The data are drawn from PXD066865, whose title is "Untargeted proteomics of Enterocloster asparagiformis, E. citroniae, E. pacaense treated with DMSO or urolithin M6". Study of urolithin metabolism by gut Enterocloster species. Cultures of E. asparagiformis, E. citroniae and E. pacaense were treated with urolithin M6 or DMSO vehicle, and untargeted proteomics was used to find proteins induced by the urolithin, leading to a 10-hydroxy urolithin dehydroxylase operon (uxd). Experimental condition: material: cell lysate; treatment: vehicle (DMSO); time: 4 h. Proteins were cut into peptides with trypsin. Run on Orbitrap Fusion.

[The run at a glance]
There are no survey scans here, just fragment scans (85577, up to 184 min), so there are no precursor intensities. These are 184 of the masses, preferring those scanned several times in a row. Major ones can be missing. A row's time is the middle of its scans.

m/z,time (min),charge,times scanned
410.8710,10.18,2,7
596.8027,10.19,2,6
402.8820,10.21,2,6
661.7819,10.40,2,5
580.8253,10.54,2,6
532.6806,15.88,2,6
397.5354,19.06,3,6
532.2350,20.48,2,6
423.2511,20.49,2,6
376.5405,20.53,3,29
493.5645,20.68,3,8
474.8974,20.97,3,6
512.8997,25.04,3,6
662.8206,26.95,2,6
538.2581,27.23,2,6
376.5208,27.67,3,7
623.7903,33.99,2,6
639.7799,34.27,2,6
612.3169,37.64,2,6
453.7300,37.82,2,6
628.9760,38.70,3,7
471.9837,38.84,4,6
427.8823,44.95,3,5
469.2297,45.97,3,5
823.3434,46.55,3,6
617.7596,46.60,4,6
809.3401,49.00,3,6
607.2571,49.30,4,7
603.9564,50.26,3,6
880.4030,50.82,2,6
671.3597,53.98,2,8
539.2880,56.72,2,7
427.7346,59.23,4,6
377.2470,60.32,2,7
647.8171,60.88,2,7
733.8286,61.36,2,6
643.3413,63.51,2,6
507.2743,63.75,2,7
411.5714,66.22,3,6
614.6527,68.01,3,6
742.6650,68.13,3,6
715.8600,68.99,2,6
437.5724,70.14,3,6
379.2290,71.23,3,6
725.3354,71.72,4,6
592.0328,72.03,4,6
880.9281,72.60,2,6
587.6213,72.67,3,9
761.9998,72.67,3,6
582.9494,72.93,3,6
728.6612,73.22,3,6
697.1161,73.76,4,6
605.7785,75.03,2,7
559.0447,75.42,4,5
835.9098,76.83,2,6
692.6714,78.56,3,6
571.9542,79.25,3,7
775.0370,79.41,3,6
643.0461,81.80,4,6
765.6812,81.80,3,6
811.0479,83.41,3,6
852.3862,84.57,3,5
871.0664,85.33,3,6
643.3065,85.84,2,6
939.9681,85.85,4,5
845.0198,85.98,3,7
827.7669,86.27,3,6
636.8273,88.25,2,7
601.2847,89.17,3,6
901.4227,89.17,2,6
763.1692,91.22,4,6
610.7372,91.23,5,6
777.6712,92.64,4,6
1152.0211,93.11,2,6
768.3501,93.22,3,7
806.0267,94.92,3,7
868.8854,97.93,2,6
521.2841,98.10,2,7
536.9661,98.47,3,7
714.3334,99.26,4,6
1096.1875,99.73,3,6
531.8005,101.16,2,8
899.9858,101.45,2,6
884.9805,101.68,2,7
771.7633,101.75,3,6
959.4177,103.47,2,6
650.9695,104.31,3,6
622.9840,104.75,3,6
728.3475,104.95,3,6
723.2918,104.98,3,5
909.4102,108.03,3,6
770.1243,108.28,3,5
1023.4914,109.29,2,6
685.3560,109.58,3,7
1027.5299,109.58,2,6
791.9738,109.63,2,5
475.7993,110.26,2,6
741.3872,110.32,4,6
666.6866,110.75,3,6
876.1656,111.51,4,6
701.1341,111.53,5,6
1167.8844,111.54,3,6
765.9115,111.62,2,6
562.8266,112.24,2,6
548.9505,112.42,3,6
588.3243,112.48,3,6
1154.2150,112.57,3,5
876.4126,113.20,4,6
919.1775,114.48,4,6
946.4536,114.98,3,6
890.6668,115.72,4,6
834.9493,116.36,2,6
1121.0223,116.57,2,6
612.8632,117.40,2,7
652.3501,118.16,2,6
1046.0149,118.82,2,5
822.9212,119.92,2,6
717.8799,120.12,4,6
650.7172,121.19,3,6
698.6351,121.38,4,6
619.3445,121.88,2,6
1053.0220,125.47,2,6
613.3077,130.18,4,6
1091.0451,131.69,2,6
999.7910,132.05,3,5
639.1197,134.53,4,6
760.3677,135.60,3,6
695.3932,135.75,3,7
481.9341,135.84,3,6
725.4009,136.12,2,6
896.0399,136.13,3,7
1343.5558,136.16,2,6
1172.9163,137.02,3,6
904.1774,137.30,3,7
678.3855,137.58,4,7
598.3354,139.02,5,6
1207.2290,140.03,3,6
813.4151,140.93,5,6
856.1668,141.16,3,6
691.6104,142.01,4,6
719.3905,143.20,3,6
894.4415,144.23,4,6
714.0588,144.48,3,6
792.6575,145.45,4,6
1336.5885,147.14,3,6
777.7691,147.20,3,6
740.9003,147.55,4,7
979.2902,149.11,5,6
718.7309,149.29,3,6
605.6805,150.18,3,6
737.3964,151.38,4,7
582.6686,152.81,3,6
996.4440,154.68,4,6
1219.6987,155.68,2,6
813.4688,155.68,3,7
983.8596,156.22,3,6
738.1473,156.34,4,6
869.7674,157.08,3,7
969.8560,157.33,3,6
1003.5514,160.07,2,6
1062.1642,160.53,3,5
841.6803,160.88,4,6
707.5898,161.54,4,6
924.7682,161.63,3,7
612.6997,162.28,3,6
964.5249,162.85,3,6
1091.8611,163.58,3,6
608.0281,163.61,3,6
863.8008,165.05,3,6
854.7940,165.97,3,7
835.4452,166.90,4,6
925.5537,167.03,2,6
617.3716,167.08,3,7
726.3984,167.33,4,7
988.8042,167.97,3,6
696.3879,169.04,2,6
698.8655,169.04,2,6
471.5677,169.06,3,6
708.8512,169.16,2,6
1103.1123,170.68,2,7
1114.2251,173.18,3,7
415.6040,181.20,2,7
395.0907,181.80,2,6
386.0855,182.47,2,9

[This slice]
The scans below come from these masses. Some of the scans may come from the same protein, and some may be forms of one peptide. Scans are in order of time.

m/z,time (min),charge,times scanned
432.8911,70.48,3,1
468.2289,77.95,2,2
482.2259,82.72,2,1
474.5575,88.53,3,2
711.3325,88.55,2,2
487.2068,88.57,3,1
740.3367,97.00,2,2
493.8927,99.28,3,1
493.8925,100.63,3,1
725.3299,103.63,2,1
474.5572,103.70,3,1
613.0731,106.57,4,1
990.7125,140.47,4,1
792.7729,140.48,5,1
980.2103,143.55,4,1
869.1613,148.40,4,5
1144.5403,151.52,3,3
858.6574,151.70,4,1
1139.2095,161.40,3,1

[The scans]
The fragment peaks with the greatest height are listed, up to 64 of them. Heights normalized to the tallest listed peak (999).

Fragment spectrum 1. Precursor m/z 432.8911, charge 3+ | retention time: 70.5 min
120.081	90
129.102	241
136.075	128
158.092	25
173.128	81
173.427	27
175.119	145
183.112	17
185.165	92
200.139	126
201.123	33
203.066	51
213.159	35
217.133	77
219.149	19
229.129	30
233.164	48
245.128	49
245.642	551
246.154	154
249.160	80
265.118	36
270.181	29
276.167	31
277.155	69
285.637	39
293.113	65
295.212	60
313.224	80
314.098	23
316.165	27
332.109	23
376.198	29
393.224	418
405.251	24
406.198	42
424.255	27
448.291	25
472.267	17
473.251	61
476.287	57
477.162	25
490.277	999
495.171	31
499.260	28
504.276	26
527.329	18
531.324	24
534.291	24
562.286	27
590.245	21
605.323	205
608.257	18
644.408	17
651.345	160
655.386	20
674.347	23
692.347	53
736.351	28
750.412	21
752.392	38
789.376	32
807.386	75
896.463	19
Suggested sequence: AKIYESDPFAR
Confidence: 99%
Protein: Pyruvate, phosphate dikinase (ppdK, A0A3E2VQK9, Enterocloster citroniae)
Fragment annotation: Imm-F 120.081 | Imm-Y 136.075 | y1-NH3 158.092 | y1 175.119 | b2-NH3 183.112 | b2 200.139 | internal SD 203.066 | internal PF-CO 217.133 | y2-NH3 229.129 | internal PF 245.128 | y4++ 245.642 | y2 246.154 | internal IY-CO 249.160 | internal YE-CO 265.118 | internal IY 277.155 | internal YE 293.113 | b3-H2O 295.212 | b3 313.224 | internal ESD-H2O 314.098 | internal PFA 316.165 | internal ESD 332.109 | y3-NH3 376.198 | y3 393.224 | internal KIY 405.251 | internal IYE 406.198 | a4 448.291 | y4-H2O 472.267 | y4-NH3 473.251 | b4 476.287 | y4 490.277 | internal YESD 495.171 | internal KIYE 534.291 | b5 605.323 | b6-H2O 674.347 | b7-H2O 789.376 | b7 807.386

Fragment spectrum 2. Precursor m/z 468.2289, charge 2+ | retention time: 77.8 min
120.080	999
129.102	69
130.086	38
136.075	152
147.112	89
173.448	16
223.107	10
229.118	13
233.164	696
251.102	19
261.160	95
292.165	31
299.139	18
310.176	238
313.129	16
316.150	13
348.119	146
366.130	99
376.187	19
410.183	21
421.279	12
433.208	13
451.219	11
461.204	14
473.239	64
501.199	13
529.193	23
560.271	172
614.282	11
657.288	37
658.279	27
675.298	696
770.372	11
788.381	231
Suggested sequence: FLDSYYK
Confidence: 99%
Protein: Pyruvate, phosphate dikinase (ppdK, A0A3E2VQK9, Enterocloster citroniae)
Fragment annotation: Imm-F 120.080 | y1-H2O 129.102 | y1-NH3 130.086 | Imm-Y 136.075 | y1 147.112 | internal SY-CO 223.107 | internal LD 229.118 | a2 233.164 | internal SY 251.102 | b2 261.160 | y2-H2O 292.165 | y2 310.176 | internal LDS 316.150 | internal DSY-H2O 348.119 | internal DSY 366.130 | b3 376.187 | y3 473.239 | internal DSYY 529.193 | y4 560.271 | y5-H2O 657.288 | y5 675.298 | y6-H2O 770.372 | y6 788.381

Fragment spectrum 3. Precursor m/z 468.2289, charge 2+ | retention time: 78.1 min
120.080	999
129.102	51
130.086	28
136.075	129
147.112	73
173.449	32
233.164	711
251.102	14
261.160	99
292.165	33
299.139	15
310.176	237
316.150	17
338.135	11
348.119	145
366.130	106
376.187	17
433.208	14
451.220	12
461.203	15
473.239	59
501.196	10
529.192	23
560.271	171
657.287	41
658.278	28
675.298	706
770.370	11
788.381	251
The same precursor as scan 2 and at about the same time. Shared peaks include scan 2's b2, b3, y1, y2, y3, y4, y5 and y6.
Suggested sequence: FLDSYYK
Confidence: 99%
Protein: Pyruvate, phosphate dikinase (ppdK, A0A3E2VQK9, Enterocloster citroniae)
Fragment annotation: Imm-F 120.080 | y1-H2O 129.102 | y1-NH3 130.086 | Imm-Y 136.075 | y1 147.112 | a2 233.164 | internal SY 251.102 | b2 261.160 | y2-H2O 292.165 | y2 310.176 | internal LDS 316.150 | internal DSY-H2O 348.119 | internal DSY 366.130 | b3 376.187 | y3 473.239 | internal DSYY 529.192 | y4 560.271 | y5-H2O 657.287 | y5-NH3 658.278 | y5 675.298 | y6-H2O 770.370 | y6 788.381

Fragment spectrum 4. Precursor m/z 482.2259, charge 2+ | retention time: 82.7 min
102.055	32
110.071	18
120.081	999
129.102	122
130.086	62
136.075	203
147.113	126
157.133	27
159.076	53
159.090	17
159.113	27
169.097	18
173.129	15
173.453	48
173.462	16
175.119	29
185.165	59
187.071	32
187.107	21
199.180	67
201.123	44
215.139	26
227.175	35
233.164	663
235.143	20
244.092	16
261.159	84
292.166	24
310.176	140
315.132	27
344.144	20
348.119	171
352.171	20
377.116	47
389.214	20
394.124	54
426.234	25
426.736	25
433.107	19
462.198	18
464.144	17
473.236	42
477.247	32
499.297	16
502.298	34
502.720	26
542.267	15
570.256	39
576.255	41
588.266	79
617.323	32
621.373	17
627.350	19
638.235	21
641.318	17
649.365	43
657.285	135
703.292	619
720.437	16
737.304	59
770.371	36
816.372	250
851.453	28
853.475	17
Relative to scan 2, this peptide measures about 27.99 Da heavier. Recurring here: that scan's b2, y1, y2 and y3. Shifted by that mass: scan 2's y4 to 588.266, y5 to 703.292, y6 to 816.372.
Suggested sequence: FLDS[+27.9949]YYK
Confidence: 90%
Protein: Pyruvate, phosphate dikinase (ppdK, A0A3E2VQK9, Enterocloster citroniae)
Fragment annotation: Imm-F 120.081 | y1-H2O 129.102 | y1-NH3 130.086 | Imm-Y 136.075 | y1 147.113 | a2 233.164 | b2 261.159 | y2-H2O 292.166 | y2 310.176 | internal LDS[+27.9949] 344.144 | internal DS[+27.9949]Y 394.124 | y3 473.236 | y4-H2O 570.256 | y4 588.266 | y5 703.292 | y6 816.372

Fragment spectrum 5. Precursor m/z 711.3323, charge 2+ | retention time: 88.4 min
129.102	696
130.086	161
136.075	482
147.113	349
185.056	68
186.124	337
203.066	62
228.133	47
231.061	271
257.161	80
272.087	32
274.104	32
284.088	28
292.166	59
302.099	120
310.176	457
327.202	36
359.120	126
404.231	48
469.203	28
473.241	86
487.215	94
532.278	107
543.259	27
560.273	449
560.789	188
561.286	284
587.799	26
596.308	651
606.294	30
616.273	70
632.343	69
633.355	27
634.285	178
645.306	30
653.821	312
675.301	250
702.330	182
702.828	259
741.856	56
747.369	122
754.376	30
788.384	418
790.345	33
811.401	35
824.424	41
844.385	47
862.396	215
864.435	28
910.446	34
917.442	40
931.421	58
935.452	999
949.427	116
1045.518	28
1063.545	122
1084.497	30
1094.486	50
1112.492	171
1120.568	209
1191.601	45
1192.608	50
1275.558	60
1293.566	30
Compared with scan 2, the neutral mass is about 486.21 Da heavier. The peaks in common include scan 2's y1, y2, y3, y4, y5 and y6. Shifted by that mass: that scan's b2 to 747.369 (b7 here), b3 to 862.396 (b8 here).
Suggested sequence: DDAGKFLDSYYK
Confidence: 99%
Protein: Pyruvate, phosphate dikinase (ppdK, A0A3E2VQK9, Enterocloster citroniae)
Fragment annotation: y1-H2O 129.102 | y1-NH3 130.086 | Imm-Y 136.075 | y1 147.113 | internal GK 186.124 | a2 203.066 | b2 231.061 | internal AGK 257.161 | a3 274.104 | b3-H2O 284.088 | y2-H2O 292.166 | b3 302.099 | y2 310.176 | b4 359.120 | internal AGKF 404.231 | b5-H2O 469.203 | y3 473.241 | b5 487.215 | y8++ 532.278 | y4 560.273 | y9++ 560.789 | y10-NH3++ 587.799 | y10++ 596.308 | b6-H2O 616.273 | b6 634.285 | y11-NH3++ 645.306 | y11++ 653.821 | y5 675.301 | prec-H2O++ 702.330 | prec-H2O++ iso1 702.828 | b7 747.369 | y6 788.384 | b8-H2O 844.385 | b8 862.396 | y7-H2O 917.442 | b9-H2O 931.421 | y7 935.452 | b9 949.427 | y8 1063.545 | a10 1084.497 | b10-H2O 1094.486 | b10 1112.492 | y9 1120.568 | y10 1191.601 | y10 iso1 1192.608 | b11 1275.558

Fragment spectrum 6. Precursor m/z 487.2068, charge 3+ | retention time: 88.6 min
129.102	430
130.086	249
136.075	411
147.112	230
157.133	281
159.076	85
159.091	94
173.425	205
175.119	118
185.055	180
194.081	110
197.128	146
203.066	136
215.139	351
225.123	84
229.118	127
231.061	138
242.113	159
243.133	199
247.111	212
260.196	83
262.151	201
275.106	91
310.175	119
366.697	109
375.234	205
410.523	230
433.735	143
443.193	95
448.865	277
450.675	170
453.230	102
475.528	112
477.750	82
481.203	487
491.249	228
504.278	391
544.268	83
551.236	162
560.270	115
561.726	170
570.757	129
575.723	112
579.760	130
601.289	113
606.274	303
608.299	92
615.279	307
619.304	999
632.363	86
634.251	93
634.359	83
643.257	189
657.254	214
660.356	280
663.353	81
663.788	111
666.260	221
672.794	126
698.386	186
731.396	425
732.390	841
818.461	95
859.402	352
Compared with scan 5, this peptide measures about 37.95 Da heavier. The peaks in common include that scan's b2, y1, y2 and y4. Moved by the same mass, divided by the ion's charge: that scan's y9++ to 579.760, y10++ to 615.279, y11++ to 672.794.
Suggested sequence: DDAGKFLDSYYK, carrying a calcium ion in place of two protons (+37.947 Da) at an undetermined site
Confidence: 90%
Protein: Pyruvate, phosphate dikinase (ppdK, A0A3E2VQK9, Enterocloster citroniae)
Fragment annotation: y1-H2O 129.102 | y1-NH3 130.086 | Imm-Y 136.075 | y1 147.112 | a2 203.066 | b2 231.061 | y2 310.175 | y10+++ 410.523 | y11+++ 448.865 | b8++ 450.675 | prec-H2O+++ 481.203 | y4 560.270 | y9-H2O++ 570.757 | b10++ 575.723 | y9++ 579.760 | y10-H2O++ 606.274 | y10++ 615.279 | b11++ 657.254 | y11-H2O++ 663.788 | y11++ 672.794

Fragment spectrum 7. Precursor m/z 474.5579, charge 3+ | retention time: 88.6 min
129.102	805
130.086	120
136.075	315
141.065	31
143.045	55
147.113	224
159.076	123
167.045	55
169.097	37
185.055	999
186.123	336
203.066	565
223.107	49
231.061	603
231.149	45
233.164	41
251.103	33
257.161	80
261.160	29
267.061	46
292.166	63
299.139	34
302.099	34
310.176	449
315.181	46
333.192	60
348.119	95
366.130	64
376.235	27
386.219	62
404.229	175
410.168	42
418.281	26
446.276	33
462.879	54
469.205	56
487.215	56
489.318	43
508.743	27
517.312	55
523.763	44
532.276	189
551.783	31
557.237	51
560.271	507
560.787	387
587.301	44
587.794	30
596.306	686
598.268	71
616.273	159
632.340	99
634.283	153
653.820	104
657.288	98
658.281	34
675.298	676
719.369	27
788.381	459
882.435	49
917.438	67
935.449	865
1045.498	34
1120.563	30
Same neutral mass as scan 5, in a different charge state and at about the same time. The peaks in common include that scan's y5, y6, y7, y8++, y9, y9++, y10++ and y11++.
Suggested sequence: DDAGKFLDSYYK
Confidence: 99%
Protein: Pyruvate, phosphate dikinase (ppdK, A0A3E2VQK9, Enterocloster citroniae)
Fragment annotation: y1-H2O 129.102 | y1-NH3 130.086 | Imm-Y 136.075 | y1 147.113 | internal GK 186.123 | a2 203.066 | internal SY-CO 223.107 | b2 231.061 | internal FL-CO 233.164 | internal SY 251.103 | internal AGK 257.161 | internal FL 261.160 | y2-H2O 292.166 | b3 302.099 | y2 310.176 | internal GKF 333.192 | internal DSY-H2O 348.119 | internal DSY 366.130 | internal AGKF 404.229 | internal GKFL 446.276 | b5-H2O 469.205 | b5 487.215 | y8-NH3++ 523.763 | y8++ 532.276 | y9-H2O++ 551.783 | y4 560.271 | y9++ 560.787 | y10-H2O++ 587.301 | y10-NH3++ 587.794 | y10++ 596.306 | b6-H2O 616.273 | b6 634.283 | y11++ 653.820 | y5-H2O 657.288 | y5 675.298 | y6 788.381 | y7-H2O 917.438 | y7 935.449 | y9 1120.563

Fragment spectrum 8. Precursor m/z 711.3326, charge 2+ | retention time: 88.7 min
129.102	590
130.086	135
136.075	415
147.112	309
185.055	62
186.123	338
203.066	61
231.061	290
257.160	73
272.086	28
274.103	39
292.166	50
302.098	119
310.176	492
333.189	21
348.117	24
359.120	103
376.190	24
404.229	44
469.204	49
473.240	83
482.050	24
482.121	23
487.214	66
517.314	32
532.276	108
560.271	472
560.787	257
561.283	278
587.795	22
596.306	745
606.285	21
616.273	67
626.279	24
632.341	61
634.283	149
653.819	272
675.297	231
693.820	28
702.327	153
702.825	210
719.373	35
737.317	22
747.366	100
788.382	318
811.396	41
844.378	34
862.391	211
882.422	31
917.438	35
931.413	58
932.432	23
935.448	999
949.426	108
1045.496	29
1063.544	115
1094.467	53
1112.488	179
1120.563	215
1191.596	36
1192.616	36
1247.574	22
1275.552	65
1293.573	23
The same precursor as scan 5 and at about the same time. The peaks in common include scan 5's y7, y8, y8++, y9, y9++, y10, y10++ and y11++.
Suggested sequence: DDAGKFLDSYYK
Confidence: 99%
Protein: Pyruvate, phosphate dikinase (ppdK, A0A3E2VQK9, Enterocloster citroniae)
Fragment annotation: y1-H2O 129.102 | y1-NH3 130.086 | Imm-Y 136.075 | y1 147.112 | internal GK 186.123 | a2 203.066 | b2 231.061 | internal AGK 257.160 | a3 274.103 | y2-H2O 292.166 | b3 302.098 | y2 310.176 | internal GKF 333.189 | b4 359.120 | internal AGKF 404.229 | b5-H2O 469.204 | y3 473.240 | b5 487.214 | y8++ 532.276 | y4 560.271 | y9++ 560.787 | y9++ iso1 561.283 | y10-NH3++ 587.795 | y10++ 596.306 | a6 606.285 | b6-H2O 616.273 | b6 634.283 | y11++ 653.819 | y5 675.297 | prec-H2O++ 702.327 | prec-NH3++ 702.825 | a7 719.373 | b7 747.366 | y6 788.382 | b8-H2O 844.378 | b8 862.391 | y7-H2O 917.438 | b9-H2O 931.413 | y7 935.448 | b9 949.426 | y8 1063.544 | b10-H2O 1094.467 | b10 1112.488 | y9 1120.563 | y10 1191.596 | b11 1275.552

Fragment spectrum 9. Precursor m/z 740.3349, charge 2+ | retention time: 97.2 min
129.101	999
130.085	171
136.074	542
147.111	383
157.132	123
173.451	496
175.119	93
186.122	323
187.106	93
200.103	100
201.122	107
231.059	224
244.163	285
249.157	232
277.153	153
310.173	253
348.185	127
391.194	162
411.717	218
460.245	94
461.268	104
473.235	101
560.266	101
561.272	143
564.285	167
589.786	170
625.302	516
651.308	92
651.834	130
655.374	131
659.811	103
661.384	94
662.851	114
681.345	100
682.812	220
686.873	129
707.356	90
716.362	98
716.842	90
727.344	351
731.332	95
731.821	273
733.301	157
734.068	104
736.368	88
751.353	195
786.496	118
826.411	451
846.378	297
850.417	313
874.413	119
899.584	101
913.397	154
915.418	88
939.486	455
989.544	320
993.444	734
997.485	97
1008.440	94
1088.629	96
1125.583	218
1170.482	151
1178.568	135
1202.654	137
Suggested sequence: unknown

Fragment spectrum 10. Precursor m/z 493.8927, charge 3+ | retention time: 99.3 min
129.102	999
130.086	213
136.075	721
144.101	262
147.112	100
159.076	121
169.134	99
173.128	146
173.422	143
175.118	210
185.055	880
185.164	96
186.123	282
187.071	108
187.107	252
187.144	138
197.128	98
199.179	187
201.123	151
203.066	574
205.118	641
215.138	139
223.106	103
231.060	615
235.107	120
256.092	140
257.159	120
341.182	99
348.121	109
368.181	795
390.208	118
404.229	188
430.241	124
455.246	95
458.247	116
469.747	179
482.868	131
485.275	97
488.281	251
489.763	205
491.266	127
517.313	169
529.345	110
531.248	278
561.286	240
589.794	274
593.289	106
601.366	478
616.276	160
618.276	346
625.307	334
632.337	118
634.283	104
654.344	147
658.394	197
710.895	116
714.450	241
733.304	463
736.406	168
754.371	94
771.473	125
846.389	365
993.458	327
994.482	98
Suggested sequence: unassigned

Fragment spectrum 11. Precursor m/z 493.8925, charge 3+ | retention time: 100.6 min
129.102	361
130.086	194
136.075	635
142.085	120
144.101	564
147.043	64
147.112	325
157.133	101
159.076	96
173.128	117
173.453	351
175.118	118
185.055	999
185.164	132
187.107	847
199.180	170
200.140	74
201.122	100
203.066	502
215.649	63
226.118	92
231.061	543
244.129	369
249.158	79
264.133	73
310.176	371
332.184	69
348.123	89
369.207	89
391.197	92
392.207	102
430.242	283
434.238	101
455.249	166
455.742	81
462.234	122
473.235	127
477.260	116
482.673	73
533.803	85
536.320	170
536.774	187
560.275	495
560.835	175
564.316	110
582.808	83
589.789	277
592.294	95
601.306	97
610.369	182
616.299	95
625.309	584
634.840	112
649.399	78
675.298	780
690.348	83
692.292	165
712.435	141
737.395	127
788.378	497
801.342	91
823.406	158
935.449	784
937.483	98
Relative to scan 7, this peptide measures about 58.00 Da heavier. Shared peaks include that scan's b2, y1, y2, y4, y5, y6 and y7. Shifted by that mass, divided by the ion's charge: scan 7's b6 to 692.292, y9++ to 589.789, y10++ to 625.309.
Suggested sequence: DDAGK[+58.0055]FLDSYYK
Confidence: 75%
Protein: Pyruvate, phosphate dikinase (ppdK, A0A3E2VQK9, Enterocloster citroniae), if the peptide is right
Fragment annotation: y1-H2O 129.102 | y1-NH3 130.086 | Imm-Y 136.075 | y1 147.112 | a2 203.066 | b2 231.061 | internal GK[+58.0055] 244.129 | y2 310.176 | internal GK[+58.0055]F 391.197 | internal AGK[+58.0055]F 462.234 | y3 473.235 | y4 560.275 | y9++ 589.789 | y10-H2O++ 616.299 | y10++ 625.309 | y5 675.298 | b6 692.292 | y6 788.378 | y7 935.449

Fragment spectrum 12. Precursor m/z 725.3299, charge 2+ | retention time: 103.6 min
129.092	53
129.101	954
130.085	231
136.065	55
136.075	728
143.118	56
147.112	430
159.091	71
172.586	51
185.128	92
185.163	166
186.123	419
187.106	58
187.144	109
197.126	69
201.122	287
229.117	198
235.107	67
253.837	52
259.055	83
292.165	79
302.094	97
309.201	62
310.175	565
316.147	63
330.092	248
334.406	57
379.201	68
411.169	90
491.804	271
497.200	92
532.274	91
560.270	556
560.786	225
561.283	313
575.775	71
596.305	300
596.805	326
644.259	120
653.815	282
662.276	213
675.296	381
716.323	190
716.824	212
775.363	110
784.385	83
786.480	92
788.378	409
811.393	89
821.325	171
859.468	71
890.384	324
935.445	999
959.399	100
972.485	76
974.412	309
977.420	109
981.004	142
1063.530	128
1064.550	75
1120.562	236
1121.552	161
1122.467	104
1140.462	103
Against scan 7, the neutral mass is about 27.99 Da heavier. Recurring here: that scan's y5, y6, y7, y8++, y9, y9++, y10++ and y11++. Shifted by that mass: that scan's b2 to 259.055, b3 to 330.092, b6 to 662.276.
Suggested sequence: [+27.9949]-DDAGKFLDSYYK
Confidence: 85%
Protein: Pyruvate, phosphate dikinase (ppdK, A0A3E2VQK9, Enterocloster citroniae)
Fragment annotation: y1-H2O 129.101 | y1-NH3 130.085 | Imm-Y 136.075 | y1 147.112 | internal GK 186.123 | internal LD-CO 201.122 | internal LD 229.117 | b2 259.055 | y2-H2O 292.165 | a3 302.094 | y2 310.175 | internal LDS 316.147 | b3 330.092 | b5-H2O 497.200 | y8++ 532.274 | y4 560.270 | y9++ 560.786 | y9++ iso1 561.283 | y10++ 596.305 | y10++ iso1 596.805 | b6-H2O 644.259 | y11++ 653.815 | b6 662.276 | y5 675.296 | prec-H2O++ 716.323 | prec-H2O++ iso1 716.824 | b7 775.363 | y6 788.378 | b8 890.384 | y7 935.445 | b9-H2O 959.399 | b9 977.420 | y8 1063.530 | y9 1120.562 | b10-H2O 1122.467

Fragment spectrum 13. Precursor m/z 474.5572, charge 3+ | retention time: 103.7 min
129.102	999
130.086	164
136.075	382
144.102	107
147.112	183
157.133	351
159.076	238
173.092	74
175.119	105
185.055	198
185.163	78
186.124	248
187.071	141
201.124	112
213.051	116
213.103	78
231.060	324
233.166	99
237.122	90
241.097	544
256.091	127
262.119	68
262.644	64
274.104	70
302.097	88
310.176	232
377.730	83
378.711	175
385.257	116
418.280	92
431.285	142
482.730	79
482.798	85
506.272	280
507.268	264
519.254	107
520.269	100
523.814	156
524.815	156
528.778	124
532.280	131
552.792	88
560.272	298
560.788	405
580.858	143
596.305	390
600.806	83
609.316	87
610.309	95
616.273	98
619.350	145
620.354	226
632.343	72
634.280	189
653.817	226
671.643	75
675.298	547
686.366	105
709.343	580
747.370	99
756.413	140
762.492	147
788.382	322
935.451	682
The same neutral mass as scan 5, at another charge, but 15 min later. Shared peaks include scan 5's y4, y5, y6, y7, y8++, y9++, y10++ and y11++.
Suggested sequence: DDAGKFLDSYYK
Confidence: 99%
Protein: Pyruvate, phosphate dikinase (ppdK, A0A3E2VQK9, Enterocloster citroniae)
Fragment annotation: y1-H2O 129.102 | y1-NH3 130.086 | Imm-Y 136.075 | y1 147.112 | b2-H2O 213.051 | b2 231.060 | y3++ 237.122 | a3 274.104 | b3 302.097 | y2 310.176 | y8++ 532.280 | y4 560.272 | y9++ 560.788 | y10++ 596.305 | b6-H2O 616.273 | b6 634.280 | y11++ 653.817 | y5 675.298 | b7 747.370 | y6 788.382 | y7 935.451

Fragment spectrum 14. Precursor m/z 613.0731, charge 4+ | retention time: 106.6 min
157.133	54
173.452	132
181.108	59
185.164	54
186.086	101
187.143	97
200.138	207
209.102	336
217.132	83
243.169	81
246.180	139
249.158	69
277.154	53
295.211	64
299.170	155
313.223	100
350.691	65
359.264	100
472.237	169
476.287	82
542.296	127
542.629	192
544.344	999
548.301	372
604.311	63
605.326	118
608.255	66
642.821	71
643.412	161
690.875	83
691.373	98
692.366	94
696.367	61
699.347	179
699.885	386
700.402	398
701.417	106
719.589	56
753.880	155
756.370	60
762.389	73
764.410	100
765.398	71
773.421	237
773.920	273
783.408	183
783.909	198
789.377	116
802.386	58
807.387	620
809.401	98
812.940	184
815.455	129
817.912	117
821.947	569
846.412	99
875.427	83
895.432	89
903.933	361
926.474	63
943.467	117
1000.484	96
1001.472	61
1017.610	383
Compared with scan 1, this peptide measures about 1152.61 Da heavier. Shared peaks include that scan's b2, b3, b4, b5 and b7. Moved by the same mass, divided by the ion's charge: that scan's y4++ to 821.947 (y15++ here).
Suggested sequence: AKIYESDPFARLDQDGVGQLVK
Confidence: 99%
Protein: Pyruvate, phosphate dikinase (ppdK, A0A3E2VQK9, Enterocloster citroniae)
Fragment annotation: internal GQ 186.086 | b2 200.138 | y2 246.180 | internal IY-CO 249.158 | internal IY 277.154 | b3-H2O 295.211 | internal GQL 299.170 | b3 313.223 | y3 359.264 | b4 476.287 | y5 544.344 | y15+++ 548.301 | b5 605.326 | y6 643.412 | y13-H2O++ 690.875 | y13-NH3++ 691.373 | b6 692.366 | b12++ 696.367 | y13++ 699.885 | b13++ 753.880 | y14-H2O++ 764.410 | y14++ 773.421 | y14++ iso1 773.920 | b7-H2O 789.377 | b7 807.387 | b14-NH3++ 809.401 | y15-H2O++ 812.940 | y8 815.455 | b14++ 817.912 | y15++ 821.947 | b15++ 875.427 | b16++ 903.933

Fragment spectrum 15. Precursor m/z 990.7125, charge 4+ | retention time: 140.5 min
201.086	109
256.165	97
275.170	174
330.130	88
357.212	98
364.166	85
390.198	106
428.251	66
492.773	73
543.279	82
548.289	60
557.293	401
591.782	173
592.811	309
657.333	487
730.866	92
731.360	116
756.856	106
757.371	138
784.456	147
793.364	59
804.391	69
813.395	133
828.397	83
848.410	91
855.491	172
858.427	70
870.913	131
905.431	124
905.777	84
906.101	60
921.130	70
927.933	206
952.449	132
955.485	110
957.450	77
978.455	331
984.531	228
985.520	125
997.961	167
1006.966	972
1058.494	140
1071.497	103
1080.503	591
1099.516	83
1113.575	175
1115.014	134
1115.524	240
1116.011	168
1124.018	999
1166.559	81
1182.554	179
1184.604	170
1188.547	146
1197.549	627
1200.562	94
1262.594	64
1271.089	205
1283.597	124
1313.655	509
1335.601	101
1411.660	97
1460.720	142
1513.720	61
Suggested sequence: no confident match

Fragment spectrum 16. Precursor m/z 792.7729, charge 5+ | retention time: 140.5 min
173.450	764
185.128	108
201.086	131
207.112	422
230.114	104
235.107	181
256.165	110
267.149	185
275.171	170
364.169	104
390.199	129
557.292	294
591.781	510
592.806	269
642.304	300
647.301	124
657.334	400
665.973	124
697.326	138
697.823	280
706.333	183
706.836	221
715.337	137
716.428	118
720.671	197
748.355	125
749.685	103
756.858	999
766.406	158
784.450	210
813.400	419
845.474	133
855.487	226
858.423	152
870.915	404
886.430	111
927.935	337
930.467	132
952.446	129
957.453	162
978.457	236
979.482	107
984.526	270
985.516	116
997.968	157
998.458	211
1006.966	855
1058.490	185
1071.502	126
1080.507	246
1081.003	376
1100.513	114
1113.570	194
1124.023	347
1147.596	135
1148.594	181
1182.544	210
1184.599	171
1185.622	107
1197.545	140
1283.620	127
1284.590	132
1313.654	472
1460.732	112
Suggested sequence: unidentified

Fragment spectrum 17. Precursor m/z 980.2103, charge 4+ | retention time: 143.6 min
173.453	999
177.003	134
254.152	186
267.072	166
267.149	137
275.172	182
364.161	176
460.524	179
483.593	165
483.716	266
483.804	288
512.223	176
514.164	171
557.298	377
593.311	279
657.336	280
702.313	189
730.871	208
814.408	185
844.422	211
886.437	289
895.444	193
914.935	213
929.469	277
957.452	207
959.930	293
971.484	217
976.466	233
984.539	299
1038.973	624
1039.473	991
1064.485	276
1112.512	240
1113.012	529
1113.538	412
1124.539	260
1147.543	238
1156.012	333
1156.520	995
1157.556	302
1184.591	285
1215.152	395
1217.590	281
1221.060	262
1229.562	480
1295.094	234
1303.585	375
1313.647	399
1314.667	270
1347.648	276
Suggested sequence: AALTADKIAEEAEFFSFGTNDLTQM[+15.9949]TFGFSRDDAGK
Confidence: 90%
Protein: Pyruvate, phosphate dikinase (ppdK, A0A3E2VQK9, Enterocloster citroniae)
Fragment annotation: y3 275.172 | b11++ 557.298 | b13++ 657.336 | b14++ 730.871 | y8 895.444 | y17++ 959.930 | b10 984.539 | y19++ 1038.973 | y19++ iso1 1039.473 | y20++ 1112.512 | y20++ iso1 1113.012 | y21++ 1156.012 | y22-NH3++ 1221.060 | y22++ 1229.562 | b13 1313.647

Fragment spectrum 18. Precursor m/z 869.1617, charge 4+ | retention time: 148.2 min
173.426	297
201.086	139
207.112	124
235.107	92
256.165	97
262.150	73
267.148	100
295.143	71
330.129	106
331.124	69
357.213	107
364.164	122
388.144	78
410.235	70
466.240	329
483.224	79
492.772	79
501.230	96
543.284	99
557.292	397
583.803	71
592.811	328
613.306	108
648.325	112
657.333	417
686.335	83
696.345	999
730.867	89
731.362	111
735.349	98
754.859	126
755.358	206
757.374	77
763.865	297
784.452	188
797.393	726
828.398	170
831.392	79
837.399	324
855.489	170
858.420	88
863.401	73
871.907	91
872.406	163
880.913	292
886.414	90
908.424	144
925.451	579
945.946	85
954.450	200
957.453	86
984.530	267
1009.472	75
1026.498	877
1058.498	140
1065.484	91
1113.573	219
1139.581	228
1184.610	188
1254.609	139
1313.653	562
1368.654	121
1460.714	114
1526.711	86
Suggested sequence: not identified

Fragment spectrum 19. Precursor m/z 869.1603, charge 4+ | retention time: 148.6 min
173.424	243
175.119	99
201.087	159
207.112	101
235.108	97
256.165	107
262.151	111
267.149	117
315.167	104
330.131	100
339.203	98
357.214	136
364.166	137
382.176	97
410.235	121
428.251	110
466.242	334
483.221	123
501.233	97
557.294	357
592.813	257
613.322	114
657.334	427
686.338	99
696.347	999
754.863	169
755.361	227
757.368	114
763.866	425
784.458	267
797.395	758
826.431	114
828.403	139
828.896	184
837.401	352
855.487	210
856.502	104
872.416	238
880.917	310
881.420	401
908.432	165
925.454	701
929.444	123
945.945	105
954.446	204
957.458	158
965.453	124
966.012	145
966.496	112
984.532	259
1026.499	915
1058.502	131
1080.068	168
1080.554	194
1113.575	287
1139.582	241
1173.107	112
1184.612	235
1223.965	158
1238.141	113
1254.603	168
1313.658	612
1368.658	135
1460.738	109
Suggested sequence: no confident match

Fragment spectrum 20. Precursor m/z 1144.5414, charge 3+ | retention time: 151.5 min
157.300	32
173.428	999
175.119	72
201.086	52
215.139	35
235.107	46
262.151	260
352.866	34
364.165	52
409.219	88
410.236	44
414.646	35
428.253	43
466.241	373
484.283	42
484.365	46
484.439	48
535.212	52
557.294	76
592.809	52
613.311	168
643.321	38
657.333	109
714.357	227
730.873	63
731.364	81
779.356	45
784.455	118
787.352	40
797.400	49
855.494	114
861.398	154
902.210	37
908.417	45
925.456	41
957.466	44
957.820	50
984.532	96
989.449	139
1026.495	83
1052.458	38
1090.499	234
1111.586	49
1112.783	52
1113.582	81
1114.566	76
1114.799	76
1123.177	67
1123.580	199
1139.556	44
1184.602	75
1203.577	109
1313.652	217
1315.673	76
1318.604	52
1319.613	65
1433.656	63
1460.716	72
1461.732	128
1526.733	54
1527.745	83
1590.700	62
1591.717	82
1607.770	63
Compared with scan 17, this peptide measures about 486.21 Da lighter. Shared peaks include scan 17's b10, b11++, b13, b13++ and b14++.
Suggested sequence: AALTADKIAEEAEFFSFGTNDLTQM[+15.9949]TFGFSR
Confidence: 99%
Protein: Pyruvate, phosphate dikinase (ppdK, A0A3E2VQK9, Enterocloster citroniae)
Fragment annotation: y1 175.119 | internal AE 201.086 | internal LT 215.139 | internal FS 235.107 | y2 262.151 | y3 409.219 | b5-H2O 410.236 | b5 428.253 | y4 466.241 | b11++ 557.294 | b12++ 592.809 | y5 613.311 | b13++ 657.333 | y6 714.357 | b14++ 730.873 | b8 784.455 | y14-NH3++ 787.352 | b9 855.494 | y7 861.398 | y8-CH4SO 925.456 | b10 984.532 | y8 989.449 | y9-CH4SO 1026.495 | y9 1090.499 | b11 1113.582 | b12 1184.602 | y10 1203.577 | b13 1313.652 | y11 1318.604 | y11 iso1 1319.613 | b14 1460.716 | y14 1590.700 | y14 iso1 1591.717 | b15 1607.770

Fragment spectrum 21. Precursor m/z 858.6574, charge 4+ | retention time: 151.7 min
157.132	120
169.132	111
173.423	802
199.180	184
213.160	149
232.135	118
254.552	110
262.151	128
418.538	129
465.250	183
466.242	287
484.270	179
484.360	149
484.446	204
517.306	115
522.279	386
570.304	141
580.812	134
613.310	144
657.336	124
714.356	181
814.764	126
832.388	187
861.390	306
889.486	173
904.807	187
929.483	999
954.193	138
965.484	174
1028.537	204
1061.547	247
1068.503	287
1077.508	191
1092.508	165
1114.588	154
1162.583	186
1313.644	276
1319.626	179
The same neutral mass as scan 20, in a different charge state and at about the same time. The peaks in common include scan 20's b13, b13++, y2, y4, y5, y6 and y7.
Suggested sequence: AALTADKIAEEAEFFSFGTNDLTQM[+15.9949]TFGFSR
Confidence: 60%
Protein: Pyruvate, phosphate dikinase (ppdK, A0A3E2VQK9, Enterocloster citroniae), if the peptide is right
Fragment annotation: y2 262.151 | y4 466.242 | y5 613.310 | b13++ 657.336 | y6 714.356 | y7 861.390 | b13 1313.644

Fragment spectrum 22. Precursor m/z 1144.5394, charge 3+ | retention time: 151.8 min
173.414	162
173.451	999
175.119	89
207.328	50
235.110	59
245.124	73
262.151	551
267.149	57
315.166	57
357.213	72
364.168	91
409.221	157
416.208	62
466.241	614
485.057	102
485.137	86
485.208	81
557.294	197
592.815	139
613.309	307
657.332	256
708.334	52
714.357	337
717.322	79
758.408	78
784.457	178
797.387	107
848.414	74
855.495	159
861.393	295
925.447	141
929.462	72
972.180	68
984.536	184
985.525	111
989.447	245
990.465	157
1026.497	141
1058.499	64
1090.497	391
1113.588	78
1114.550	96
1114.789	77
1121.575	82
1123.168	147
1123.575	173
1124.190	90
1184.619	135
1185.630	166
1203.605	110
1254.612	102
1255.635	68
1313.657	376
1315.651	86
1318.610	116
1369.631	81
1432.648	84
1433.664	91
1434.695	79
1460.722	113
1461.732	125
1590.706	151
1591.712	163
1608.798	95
The same precursor as scan 20 and at about the same time. Shared peaks include that scan's y4, y5, y6, y7, y8, y9, y11 and y14.
Suggested sequence: AALTADKIAEEAEFFSFGTNDLTQM[+15.9949]TFGFSR
Confidence: 99%
Protein: Pyruvate, phosphate dikinase (ppdK, A0A3E2VQK9, Enterocloster citroniae)
Fragment annotation: y1 175.119 | internal FS 235.110 | y2-NH3 245.124 | y2 262.151 | internal ADK 315.166 | b4 357.213 | y3 409.221 | y4 466.241 | b11++ 557.294 | b12++ 592.815 | y5 613.309 | b13++ 657.332 | y6 714.357 | b8 784.457 | b9 855.495 | y7 861.393 | y8-CH4SO 925.447 | b10 984.536 | y8 989.447 | y9-CH4SO 1026.497 | y9 1090.497 | b11 1113.588 | b12 1184.619 | b12 iso1 1185.630 | y11-CH4SO 1254.612 | b13 1313.657 | y11 1318.610 | y12 1432.648 | y12 iso1 1433.664 | b14 1460.722 | b14 iso1 1461.732 | y14 1590.706 | y14 iso1 1591.712

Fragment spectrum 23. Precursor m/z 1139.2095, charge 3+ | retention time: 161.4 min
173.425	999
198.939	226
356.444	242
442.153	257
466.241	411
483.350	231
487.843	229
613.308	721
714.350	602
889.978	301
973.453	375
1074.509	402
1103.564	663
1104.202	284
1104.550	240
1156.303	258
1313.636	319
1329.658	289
Compared with scan 22, this peptide measures about 15.99 Da lighter. The peaks in common include that scan's b13, y4, y5 and y6. Moved by the same mass: scan 22's y8 to 973.453, y9 to 1074.509.
Suggested sequence: AALTADKIAEEAEFFSFGTNDLTQMTFGFSR
Confidence: 60%
Protein: Pyruvate, phosphate dikinase (ppdK, A0A3E2VQK9, Enterocloster citroniae), if the peptide is right
Fragment annotation: y4 466.241 | y5 613.308 | y6 714.350 | y8 973.453 | y9 1074.509 | b13 1313.636

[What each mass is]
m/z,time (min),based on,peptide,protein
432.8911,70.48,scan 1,AKIYESDPFAR,ppdK
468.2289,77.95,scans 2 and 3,FLDSYYK,ppdK
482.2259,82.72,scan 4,FLDS[+27.9949]YYK,ppdK
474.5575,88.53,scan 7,DDAGKFLDSYYK,ppdK
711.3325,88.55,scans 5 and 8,DDAGKFLDSYYK,ppdK
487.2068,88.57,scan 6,"DDAGKFLDSYYK and a calcium ion in place of two protons (+37.947 Da), position not fixed by the fragments",ppdK
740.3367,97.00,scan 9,not assigned,-
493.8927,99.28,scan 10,not assigned,-
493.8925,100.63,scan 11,DDAGK[+58.0055]FLDSYYK (uncertain),"ppdK, if the peptide is right"
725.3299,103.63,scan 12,[+27.9949]-DDAGKFLDSYYK,ppdK
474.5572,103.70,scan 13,DDAGKFLDSYYK,ppdK
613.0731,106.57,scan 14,AKIYESDPFARLDQDGVGQLVK,ppdK
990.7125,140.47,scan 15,not assigned,-
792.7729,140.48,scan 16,not assigned,-
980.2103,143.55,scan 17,AALTADKIAEEAEFFSFGTNDLTQM[+15.9949]TFGFSRDDAGK,ppdK
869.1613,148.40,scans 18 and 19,not assigned,-
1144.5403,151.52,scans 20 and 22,AALTADKIAEEAEFFSFGTNDLTQM[+15.9949]TFGFSR,ppdK
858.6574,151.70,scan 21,AALTADKIAEEAEFFSFGTNDLTQM[+15.9949]TFGFSR (uncertain),"ppdK, if the peptide is right"
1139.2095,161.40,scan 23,AALTADKIAEEAEFFSFGTNDLTQMTFGFSR (uncertain),"ppdK, if the peptide is right"

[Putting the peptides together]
- Scans 1, 2, 3, 4, 5, 6, 7, 8, 12, 13, 14, 17, 20 and 22: 6 peptides of Pyruvate, phosphate dikinase (ppdK, A0A3E2VQK9, Enterocloster citroniae). These scans cover residues 751-815 of its 876 residues. Scans 11, 21 and 23 may belong here too.